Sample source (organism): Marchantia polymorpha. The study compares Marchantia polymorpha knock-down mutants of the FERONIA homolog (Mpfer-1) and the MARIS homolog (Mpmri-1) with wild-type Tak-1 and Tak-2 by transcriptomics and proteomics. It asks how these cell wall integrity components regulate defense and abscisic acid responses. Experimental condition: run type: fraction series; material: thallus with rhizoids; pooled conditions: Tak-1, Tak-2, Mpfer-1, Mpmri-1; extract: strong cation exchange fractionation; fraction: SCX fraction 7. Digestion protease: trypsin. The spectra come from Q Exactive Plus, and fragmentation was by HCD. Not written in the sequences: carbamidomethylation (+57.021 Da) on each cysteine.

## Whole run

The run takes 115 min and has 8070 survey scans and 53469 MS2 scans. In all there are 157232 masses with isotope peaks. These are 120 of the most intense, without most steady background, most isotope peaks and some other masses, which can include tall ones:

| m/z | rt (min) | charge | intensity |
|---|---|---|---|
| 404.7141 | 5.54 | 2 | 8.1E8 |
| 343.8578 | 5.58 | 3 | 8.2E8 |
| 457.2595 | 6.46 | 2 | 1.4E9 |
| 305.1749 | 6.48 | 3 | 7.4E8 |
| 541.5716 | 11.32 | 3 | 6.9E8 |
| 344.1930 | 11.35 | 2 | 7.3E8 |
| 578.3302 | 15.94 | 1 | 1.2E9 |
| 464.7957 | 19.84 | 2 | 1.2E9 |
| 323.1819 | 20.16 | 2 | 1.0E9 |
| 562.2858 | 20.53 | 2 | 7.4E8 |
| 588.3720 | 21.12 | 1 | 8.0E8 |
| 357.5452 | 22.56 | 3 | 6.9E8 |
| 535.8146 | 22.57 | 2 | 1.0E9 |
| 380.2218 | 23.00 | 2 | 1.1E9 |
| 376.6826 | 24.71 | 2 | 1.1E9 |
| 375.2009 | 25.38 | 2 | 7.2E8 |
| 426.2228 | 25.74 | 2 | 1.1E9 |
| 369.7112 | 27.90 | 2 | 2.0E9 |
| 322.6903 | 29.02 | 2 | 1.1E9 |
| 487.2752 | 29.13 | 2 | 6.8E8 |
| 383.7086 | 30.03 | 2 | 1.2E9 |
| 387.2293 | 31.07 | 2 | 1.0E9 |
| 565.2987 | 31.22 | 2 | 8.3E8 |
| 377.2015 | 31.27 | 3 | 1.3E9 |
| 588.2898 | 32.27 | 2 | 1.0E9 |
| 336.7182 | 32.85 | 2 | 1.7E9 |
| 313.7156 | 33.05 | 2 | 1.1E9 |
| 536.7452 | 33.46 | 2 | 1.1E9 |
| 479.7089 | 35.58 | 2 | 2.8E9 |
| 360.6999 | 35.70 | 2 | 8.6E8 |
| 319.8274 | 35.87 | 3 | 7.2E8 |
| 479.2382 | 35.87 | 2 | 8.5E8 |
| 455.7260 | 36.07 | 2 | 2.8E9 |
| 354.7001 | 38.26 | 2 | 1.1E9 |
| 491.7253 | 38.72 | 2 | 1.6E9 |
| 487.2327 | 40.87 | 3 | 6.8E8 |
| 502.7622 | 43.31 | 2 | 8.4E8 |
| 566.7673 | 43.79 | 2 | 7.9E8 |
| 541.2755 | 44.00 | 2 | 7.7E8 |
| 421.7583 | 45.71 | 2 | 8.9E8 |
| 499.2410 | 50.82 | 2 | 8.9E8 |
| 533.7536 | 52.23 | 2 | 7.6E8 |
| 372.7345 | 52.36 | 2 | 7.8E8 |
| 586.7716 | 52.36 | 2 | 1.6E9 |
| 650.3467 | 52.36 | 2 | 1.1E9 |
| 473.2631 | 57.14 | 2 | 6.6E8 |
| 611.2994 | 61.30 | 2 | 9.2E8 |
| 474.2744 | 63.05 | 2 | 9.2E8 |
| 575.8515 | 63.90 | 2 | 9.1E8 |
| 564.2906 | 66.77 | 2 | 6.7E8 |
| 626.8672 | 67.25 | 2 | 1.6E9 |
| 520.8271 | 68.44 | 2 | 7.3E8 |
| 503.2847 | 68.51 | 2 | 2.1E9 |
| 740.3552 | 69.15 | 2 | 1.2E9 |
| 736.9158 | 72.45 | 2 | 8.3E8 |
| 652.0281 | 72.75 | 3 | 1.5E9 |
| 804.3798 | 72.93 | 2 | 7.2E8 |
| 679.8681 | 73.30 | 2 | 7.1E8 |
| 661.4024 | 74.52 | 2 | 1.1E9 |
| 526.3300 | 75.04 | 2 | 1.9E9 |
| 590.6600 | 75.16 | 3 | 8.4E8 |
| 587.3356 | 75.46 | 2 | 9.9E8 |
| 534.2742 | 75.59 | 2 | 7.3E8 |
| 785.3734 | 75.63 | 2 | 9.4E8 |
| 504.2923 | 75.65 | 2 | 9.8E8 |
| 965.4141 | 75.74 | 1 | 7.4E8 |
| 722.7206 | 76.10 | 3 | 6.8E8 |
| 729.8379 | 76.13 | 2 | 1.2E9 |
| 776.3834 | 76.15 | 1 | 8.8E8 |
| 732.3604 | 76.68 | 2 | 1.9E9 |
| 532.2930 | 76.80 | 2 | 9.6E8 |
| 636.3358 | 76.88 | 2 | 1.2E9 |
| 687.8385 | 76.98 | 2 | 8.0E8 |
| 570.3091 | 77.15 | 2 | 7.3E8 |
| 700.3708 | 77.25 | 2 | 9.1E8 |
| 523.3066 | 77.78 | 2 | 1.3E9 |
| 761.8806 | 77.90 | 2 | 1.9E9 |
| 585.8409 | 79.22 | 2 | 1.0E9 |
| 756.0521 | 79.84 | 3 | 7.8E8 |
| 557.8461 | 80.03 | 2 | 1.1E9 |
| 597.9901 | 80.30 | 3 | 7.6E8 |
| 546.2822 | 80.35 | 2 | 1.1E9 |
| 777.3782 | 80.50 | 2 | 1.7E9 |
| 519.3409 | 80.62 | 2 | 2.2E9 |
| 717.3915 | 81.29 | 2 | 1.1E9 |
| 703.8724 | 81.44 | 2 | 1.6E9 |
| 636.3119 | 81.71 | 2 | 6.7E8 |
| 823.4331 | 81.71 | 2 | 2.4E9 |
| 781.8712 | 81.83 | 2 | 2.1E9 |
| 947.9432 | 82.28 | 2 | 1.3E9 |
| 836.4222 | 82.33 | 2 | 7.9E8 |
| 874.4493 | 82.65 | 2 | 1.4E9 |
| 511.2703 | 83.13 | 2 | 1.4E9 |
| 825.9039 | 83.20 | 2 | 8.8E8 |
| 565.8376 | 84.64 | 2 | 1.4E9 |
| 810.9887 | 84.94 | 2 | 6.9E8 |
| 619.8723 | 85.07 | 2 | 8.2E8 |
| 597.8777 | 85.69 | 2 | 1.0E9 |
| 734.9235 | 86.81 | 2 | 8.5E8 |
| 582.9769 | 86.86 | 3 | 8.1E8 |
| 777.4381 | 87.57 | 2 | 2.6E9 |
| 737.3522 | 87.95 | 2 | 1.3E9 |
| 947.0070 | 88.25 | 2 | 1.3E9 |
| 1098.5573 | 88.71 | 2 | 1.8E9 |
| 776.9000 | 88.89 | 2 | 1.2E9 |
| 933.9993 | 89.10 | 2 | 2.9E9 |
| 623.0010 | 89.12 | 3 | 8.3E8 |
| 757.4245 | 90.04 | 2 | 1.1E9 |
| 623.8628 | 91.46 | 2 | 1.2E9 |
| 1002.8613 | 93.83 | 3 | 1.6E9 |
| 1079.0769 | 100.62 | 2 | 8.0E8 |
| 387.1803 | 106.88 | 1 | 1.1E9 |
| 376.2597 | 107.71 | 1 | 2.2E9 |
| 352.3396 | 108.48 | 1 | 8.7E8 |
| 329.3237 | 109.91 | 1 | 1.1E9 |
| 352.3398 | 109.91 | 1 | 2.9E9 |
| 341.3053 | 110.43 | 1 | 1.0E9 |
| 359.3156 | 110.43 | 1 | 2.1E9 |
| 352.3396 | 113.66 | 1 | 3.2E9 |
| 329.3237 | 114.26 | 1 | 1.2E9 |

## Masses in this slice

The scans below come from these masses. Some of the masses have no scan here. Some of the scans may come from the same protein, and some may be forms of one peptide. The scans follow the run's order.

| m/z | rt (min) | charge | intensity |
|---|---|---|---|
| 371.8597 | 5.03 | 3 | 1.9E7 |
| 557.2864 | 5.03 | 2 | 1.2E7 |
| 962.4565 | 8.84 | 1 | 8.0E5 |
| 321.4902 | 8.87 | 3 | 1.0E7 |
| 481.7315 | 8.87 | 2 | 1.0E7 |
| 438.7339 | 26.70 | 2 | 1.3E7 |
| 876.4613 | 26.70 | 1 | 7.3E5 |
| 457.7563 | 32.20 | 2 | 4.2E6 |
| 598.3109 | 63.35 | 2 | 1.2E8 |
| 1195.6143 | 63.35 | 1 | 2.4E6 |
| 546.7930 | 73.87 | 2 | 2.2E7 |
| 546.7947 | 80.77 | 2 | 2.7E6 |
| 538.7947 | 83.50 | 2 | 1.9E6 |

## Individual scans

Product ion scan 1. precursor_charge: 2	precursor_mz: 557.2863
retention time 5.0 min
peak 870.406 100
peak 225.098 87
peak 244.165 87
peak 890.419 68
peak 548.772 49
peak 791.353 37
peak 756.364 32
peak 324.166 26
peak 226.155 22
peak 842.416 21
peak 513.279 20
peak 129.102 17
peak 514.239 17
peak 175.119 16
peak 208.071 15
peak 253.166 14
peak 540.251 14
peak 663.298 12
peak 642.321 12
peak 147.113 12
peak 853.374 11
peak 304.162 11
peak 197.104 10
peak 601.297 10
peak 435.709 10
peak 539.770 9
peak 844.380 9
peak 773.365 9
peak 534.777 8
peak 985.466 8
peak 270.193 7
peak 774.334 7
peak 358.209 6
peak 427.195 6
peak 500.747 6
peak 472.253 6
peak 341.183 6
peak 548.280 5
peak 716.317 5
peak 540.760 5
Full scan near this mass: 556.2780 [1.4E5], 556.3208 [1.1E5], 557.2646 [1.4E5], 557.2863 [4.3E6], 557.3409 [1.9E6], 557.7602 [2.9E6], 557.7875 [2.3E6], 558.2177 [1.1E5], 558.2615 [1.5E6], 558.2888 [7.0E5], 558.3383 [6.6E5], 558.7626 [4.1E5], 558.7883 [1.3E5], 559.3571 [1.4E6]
Leading candidate: LRQDENNPK 0.99
Peak annotations: 870.406: b_7+, 244.165: y_2+, 548.772: precursor-NH3++, 756.364: b_6+, 226.155: y_2-H2O+, 842.416: a_7+, 513.279: b_4+, 129.102: y_1-H2O+, 253.166: b_2-NH3+, 642.321: b_5+, 147.113: y_1+, 853.374: b_7-NH3+, 601.297: y_5+, 435.709: b_7++, 844.380: y_7+, 270.193: b_2+, 358.209: y_3+, 427.195: b_7-NH3++, 500.747: y_8++, 472.253: y_4+, 341.183: y_3-NH3+, 548.280: precursor-H2O++, 716.317: y_6+

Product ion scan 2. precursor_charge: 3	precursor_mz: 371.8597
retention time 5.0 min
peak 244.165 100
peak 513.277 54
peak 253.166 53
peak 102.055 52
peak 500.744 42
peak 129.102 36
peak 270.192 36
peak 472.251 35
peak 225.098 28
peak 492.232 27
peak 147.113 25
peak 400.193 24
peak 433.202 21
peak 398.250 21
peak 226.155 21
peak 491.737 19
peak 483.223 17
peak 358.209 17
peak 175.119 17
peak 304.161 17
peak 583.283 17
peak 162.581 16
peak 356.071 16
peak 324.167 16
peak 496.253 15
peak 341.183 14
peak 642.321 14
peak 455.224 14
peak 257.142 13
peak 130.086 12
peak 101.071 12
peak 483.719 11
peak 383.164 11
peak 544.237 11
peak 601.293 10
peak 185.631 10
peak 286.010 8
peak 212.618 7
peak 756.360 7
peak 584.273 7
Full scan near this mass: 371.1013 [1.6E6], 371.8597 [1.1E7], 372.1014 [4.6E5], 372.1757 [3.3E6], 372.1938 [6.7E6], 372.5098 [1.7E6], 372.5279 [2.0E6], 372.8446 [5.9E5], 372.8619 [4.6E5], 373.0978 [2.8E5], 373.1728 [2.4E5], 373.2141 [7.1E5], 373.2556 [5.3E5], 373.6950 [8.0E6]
The same neutral mass as scan 1, at another charge and at about the same time. Recurring here: that scan's b_5+, b_6+, y_1+, y_2+, y_3+, y_4+, y_5+ and y_8++.
Leading candidate: LRQDENNPK 0.99
Peak annotations: 244.165: y_2+, 513.277: b_4+, 253.166: b_2-NH3+, 102.055: immonium E, 500.744: y_8++, 129.102: y_1-H2O+, 270.192: b_2+, 472.251: y_4+, 492.232: y_8-NH3++, 147.113: y_1+, 400.193: internal-RQD, 398.250: b_3+, 226.155: y_2-H2O+, 491.737: y_8-H2O++, 358.209: y_3+, 583.283: y_5-H2O+, 496.253: b_4-NH3+, 341.183: y_3-NH3+, 642.321: b_5+, 455.224: y_4-NH3+, 257.142: b_4++, 130.086: y_1-NH3+, 101.071: immonium Q, 601.293: y_5+, 756.360: b_6+, 584.273: y_5-NH3+

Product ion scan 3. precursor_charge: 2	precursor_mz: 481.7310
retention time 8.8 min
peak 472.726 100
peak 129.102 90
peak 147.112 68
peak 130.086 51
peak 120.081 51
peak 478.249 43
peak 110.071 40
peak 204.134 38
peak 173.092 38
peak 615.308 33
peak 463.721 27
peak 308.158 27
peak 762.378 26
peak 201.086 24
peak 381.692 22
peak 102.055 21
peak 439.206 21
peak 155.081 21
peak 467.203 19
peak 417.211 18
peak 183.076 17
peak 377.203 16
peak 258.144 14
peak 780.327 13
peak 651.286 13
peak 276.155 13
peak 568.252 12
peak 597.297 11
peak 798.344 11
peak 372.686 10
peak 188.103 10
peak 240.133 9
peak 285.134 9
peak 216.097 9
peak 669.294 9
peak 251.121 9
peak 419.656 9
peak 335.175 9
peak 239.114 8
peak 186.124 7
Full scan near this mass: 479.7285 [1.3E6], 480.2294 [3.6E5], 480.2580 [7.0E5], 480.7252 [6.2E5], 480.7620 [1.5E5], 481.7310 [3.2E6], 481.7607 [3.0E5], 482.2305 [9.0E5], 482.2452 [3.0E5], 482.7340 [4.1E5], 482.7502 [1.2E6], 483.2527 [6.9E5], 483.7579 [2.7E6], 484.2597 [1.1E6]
Leading candidate: EAFHTTEK 0.99
Peak annotations: 472.726: precursor-H2O++, 129.102: y_1-H2O+, 147.112: y_1+, 130.086: y_1-NH3+, 120.081: immonium F, 478.249: y_4+, 110.071: immonium H, 173.092: a_2+, 615.308: y_5+, 308.158: y_5++, 762.378: y_6+, 201.086: b_2+, 381.692: y_6++, 102.055: a_1+, 467.203: b_4-H2O+, 417.211: y_7++, 183.076: b_2-H2O+, 377.203: y_3+, 258.144: y_2-H2O+, 276.155: y_2+, 568.252: b_5-H2O+, 597.297: y_5-H2O+, 798.344: b_7-H2O+, 372.686: y_6-H2O++, 285.134: internal-FH, 669.294: b_6-H2O+, 239.114: internal-HT

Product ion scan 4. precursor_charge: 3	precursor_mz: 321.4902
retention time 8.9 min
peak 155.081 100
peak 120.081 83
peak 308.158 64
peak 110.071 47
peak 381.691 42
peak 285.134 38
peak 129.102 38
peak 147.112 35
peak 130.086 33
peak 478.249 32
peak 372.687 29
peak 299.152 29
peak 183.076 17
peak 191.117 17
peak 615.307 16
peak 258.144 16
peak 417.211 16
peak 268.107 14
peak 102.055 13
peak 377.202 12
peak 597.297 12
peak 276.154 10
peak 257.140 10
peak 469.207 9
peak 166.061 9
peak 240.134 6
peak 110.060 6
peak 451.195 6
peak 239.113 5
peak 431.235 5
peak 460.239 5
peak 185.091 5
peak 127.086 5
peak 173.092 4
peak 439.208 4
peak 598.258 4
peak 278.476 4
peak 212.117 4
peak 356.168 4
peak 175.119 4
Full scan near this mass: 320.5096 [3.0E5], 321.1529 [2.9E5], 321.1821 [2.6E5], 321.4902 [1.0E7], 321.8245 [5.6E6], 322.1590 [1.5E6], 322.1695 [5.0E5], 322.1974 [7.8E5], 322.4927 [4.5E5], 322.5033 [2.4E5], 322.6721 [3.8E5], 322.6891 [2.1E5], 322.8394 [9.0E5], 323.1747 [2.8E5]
The same neutral mass as scan 3, in a different charge state and at about the same time. Shared peaks include that scan's y_1+, y_2+, y_3+, y_4+, y_5+, y_5++, y_6++ and y_7++.
Leading candidate: EAFHTTEK 0.99
Peak annotations: 120.081: immonium F, 308.158: y_5++, 110.071: immonium H, 381.691: y_6++, 285.134: internal-FH, 129.102: y_1-H2O+, 147.112: y_1+, 130.086: y_1-NH3+, 478.249: y_4+, 372.687: y_6-H2O++, 299.152: y_5-H2O++, 183.076: b_2-H2O+, 615.307: y_5+, 258.144: y_2-H2O+, 417.211: y_7++, 102.055: a_1+, 377.202: y_3+, 597.297: y_5-H2O+, 276.154: y_2+, 257.140: internal-FH-CO, 239.113: internal-HT, 460.239: y_4-H2O+, 173.092: a_2+, 278.476: y_7+++, 356.168: internal-AFH

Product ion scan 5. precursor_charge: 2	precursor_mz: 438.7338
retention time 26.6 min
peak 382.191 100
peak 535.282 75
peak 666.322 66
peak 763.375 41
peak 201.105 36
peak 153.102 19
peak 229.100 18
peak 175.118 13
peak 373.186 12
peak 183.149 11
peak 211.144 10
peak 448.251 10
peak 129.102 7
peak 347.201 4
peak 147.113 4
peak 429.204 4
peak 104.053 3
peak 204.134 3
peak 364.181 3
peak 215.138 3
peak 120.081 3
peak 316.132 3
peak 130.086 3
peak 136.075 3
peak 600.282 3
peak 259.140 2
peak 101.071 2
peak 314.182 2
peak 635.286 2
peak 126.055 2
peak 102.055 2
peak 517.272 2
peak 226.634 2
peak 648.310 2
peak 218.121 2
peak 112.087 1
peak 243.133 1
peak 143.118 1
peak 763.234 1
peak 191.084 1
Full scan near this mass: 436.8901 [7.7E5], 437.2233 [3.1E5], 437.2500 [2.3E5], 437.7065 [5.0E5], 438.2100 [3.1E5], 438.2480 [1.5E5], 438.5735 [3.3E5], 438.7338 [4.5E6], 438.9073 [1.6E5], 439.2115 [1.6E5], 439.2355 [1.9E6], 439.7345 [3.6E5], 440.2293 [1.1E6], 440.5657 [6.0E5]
Leading candidate: IPMSTATR 0.99
Peak annotations: 382.191: y_7++, 535.282: y_5+, 666.322: y_6+, 763.375: y_7+, 201.105: internal-PM-CO, 229.100: internal-PM, 175.118: y_1+, 373.186: y_7-H2O++, 183.149: a_2+, 211.144: b_2+, 448.251: y_4+, 347.201: y_3+, 104.053: immonium M, 316.132: internal-PMS, 259.140: y_2-NH3+, 517.272: y_5-H2O+, 648.310: y_6-H2O+, 112.087: immonium R-NH3

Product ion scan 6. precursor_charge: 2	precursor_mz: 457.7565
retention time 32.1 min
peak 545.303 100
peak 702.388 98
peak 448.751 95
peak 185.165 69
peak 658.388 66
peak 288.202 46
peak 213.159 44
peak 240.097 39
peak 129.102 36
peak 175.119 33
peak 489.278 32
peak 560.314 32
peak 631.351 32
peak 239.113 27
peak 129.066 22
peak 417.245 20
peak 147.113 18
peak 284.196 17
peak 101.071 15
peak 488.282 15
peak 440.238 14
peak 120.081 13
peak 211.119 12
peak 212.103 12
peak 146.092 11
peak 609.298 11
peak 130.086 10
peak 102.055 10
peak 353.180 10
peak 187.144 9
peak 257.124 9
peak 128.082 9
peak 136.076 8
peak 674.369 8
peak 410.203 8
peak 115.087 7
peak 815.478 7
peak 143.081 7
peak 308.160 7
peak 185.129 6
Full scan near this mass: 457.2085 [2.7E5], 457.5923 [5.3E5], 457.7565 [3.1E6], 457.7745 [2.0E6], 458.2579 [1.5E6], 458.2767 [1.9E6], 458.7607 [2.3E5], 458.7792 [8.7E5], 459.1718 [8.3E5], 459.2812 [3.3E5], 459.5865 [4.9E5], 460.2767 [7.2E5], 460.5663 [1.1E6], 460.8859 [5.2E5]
Leading candidate: QQLGAEIR 0.99
Peak annotations: 545.303: y_5+, 448.751: precursor-H2O++, 658.388: y_6+, 288.202: y_2+, 240.097: b_2-NH3+, 175.119: y_1+, 239.113: b_2-H2O+, 129.066: internal-GA, 417.245: y_3+, 101.071: a_1+, 488.282: y_4+, 609.298: b_6-H2O+, 102.055: immonium E, 353.180: b_3-NH3+, 257.124: b_2+, 410.203: b_4-NH3+
Looks chimeric with: VLAAAGVASR, charge 2, m/z 457.77; its peaks: 213.159: b_2+, 284.196: b_3+, 489.278: y_5+, 560.314: y_6+, 631.351: y_7+, 702.388: y_8+, 815.478: y_9+

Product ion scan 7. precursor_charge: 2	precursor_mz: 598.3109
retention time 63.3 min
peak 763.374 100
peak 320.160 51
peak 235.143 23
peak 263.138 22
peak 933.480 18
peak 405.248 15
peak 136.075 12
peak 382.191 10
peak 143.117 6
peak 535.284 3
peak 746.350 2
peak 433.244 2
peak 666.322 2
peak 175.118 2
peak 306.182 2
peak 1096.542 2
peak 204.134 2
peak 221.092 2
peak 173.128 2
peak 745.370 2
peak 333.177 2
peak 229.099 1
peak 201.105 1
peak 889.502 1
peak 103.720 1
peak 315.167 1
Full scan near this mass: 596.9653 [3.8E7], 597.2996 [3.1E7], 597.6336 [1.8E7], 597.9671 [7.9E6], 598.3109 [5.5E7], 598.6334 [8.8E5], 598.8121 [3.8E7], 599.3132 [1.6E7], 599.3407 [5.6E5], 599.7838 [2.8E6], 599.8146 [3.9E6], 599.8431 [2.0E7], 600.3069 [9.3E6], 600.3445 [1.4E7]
Against scan 5, this peptide measures about 319.15 Da heavier. Shared peaks include that scan's y_1+, y_5+, y_6+, y_7+ and y_7++.
Leading candidate: VYGIPMSTATR 0.99
Peak annotations: 763.374: y_7+, 320.160: b_3+, 235.143: a_2+, 263.138: b_2+, 933.480: y_9+, 405.248: a_4+, 136.075: immonium Y, 382.191: y_7++, 535.284: y_5+, 746.350: y_7-NH3+, 433.244: b_4+, 666.322: y_6+, 175.118: y_1+, 1096.542: y_10+, 221.092: internal-YG, 745.370: y_7-H2O+, 229.099: internal-PM, 201.105: internal-PM-CO

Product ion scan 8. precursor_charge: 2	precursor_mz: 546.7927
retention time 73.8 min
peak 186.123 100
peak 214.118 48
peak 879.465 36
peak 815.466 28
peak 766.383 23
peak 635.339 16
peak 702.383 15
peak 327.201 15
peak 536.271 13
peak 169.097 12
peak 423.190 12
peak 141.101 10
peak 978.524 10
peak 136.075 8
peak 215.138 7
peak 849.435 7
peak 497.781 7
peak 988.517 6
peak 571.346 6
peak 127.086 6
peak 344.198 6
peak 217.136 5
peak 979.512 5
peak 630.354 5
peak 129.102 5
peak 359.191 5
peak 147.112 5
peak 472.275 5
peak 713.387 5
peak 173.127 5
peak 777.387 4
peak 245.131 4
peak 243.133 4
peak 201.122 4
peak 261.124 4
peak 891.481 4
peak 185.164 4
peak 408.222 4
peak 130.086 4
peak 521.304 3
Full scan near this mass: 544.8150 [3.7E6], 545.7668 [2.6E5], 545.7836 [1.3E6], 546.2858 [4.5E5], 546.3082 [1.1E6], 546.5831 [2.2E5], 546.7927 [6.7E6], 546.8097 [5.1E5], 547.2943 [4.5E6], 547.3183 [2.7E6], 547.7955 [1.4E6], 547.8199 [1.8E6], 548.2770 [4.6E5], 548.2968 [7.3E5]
Leading candidate: NVLMVLM[Oxidation]EK 0.99
Peak annotations: 186.123: a_2+, 214.118: b_2+, 879.465: y_7+, 815.466: y_7-CH4SO+, 766.383: y_6+, 635.339: y_5+, 702.383: y_6-CH4SO+, 327.201: b_3+, 536.271: y_4+, 423.190: y_3+, 978.524: y_8+, 571.346: y_5-CH4SO+, 344.198: internal-VLM, 217.136: internal-LM-CO, 129.102: y_1-H2O+, 359.191: y_3-CH4SO+, 147.112: y_1+, 472.275: y_4-CH4SO+, 245.131: internal-LM, 261.124: internal-LM[Oxidation], 130.086: y_1-NH3+

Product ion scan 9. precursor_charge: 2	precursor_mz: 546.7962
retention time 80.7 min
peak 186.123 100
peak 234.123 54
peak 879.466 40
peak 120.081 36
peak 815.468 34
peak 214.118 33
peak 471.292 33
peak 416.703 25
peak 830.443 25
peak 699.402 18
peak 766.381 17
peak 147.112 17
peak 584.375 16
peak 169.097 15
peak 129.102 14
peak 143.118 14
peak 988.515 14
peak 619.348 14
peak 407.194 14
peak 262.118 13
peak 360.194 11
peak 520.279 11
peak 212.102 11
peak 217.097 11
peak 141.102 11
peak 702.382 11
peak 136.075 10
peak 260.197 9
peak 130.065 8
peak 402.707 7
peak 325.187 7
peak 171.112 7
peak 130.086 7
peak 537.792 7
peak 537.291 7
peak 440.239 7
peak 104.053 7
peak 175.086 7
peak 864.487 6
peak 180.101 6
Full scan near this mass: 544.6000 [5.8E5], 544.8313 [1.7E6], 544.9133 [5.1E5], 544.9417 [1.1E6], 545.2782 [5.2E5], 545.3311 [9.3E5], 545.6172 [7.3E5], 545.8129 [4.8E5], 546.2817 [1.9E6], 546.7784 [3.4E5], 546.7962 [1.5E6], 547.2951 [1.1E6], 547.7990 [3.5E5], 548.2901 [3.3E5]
Same precursor as scan 8, but 7 min later. A modification may sit on another residue here, which would move the fragments between the two sites. The peaks in common include that scan's b_2+, y_1+, y_6+ and y_7+.
Leading candidate: NVLM[Oxidation]VLMEK 0.90
Peak annotations: 186.123: a_2+, 879.466: y_7+, 815.468: y_7-CH4SO+, 214.118: b_2+, 766.381: y_6+, 147.112: y_1+, 129.102: y_1-H2O+, 619.348: y_5+, 407.194: y_3+, 360.194: internal-VLM[Oxidation], 520.279: y_4+, 702.382: y_6-CH4SO+, 130.086: y_1-NH3+, 440.239: y_7++, 104.053: immonium M
Looks chimeric with: NFMDLPNIK, charge 2, m/z 546.28; its peaks: 260.197: y_2+, 262.118: b_2+, 471.292: y_4+, 584.375: y_5+, 699.402: y_6+, 830.443: y_7+

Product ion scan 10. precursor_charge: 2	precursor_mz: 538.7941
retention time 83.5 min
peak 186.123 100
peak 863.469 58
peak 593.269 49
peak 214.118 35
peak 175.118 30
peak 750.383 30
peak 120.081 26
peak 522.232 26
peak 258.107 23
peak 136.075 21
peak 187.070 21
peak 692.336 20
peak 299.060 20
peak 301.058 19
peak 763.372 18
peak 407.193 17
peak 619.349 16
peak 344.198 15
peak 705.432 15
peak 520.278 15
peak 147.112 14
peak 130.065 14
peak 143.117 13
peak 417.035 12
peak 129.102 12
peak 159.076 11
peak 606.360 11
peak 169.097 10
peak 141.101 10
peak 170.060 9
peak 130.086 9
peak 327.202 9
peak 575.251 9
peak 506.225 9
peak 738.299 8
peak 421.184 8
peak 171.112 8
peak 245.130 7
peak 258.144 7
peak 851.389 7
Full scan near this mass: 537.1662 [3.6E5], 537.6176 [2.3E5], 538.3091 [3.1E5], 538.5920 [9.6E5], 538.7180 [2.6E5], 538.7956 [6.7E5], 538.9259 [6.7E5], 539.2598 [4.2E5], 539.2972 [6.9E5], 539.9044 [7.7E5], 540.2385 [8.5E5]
Relative to scan 8, this peptide measures about 16.00 Da lighter. Shared peaks include that scan's b_2+, b_3+ and y_1+. Shifted by that mass: scan 8's y_3+ to 407.193, y_4+ to 520.278, y_5+ to 619.349, y_6+ to 750.383, y_7+ to 863.469.
Leading candidate: NVLMVLMEK 0.99
Peak annotations: 186.123: a_2+, 863.469: y_7+, 214.118: b_2+, 750.383: y_6+, 407.193: y_3+, 619.349: y_5+, 344.198: internal-VLM, 520.278: y_4+, 147.112: y_1+, 129.102: y_1-H2O+, 130.086: y_1-NH3+, 327.202: b_3+, 245.130: internal-LM, 258.144: y_2-H2O+

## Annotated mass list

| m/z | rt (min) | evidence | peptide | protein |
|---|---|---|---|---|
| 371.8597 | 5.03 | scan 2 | LRQDENNPK | phosphoenolpyruvate carboxylase (A0AAF6AQT8) |
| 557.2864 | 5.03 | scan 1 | LRQDENNPK | phosphoenolpyruvate carboxylase (A0AAF6AQT8) |
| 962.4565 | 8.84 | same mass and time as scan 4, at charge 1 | EAFHTTEK | phosphoenolpyruvate carboxylase (A0AAF6AQT8) |
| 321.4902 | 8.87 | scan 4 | EAFHTTEK | phosphoenolpyruvate carboxylase (A0AAF6AQT8) |
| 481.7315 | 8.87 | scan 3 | EAFHTTEK | phosphoenolpyruvate carboxylase (A0AAF6AQT8) |
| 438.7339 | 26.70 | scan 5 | IPMSTATR | glutathione transferase (A0A176WQR5) |
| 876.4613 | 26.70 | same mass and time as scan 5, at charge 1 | IPMSTATR | glutathione transferase (A0A176WQR5) |
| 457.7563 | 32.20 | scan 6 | QQLGAEIR | phosphoenolpyruvate carboxylase (A0AAF6AQT8) |
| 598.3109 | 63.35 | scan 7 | VYGIPMSTATR | glutathione transferase (A0A176WQR5) |
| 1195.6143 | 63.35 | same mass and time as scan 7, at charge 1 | VYGIPMSTATR | glutathione transferase (A0A176WQR5) |
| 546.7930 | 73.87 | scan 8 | NVLMVLM[Oxidation]EK | glutathione transferase (A0A176WQR5) |
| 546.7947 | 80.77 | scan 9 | NVLM[Oxidation]VLMEK | glutathione transferase (A0A176WQR5) |
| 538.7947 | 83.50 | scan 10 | NVLMVLMEK | glutathione transferase (A0A176WQR5) |

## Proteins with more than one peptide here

- Scans 1, 2, 3, 4 and 6: 3 peptides of phosphoenolpyruvate carboxylase (Mp_1g16440, A0AAF6AQT8). These scans cover residues 974-989 and 1032-1040 of its 1060 residues.
- Scans 5, 7, 8, 9 and 10: 3 peptides of glutathione transferase (AXG93_2587s1640, A0A176WQR5). These scans cover residues 85-104 of its 412 residues.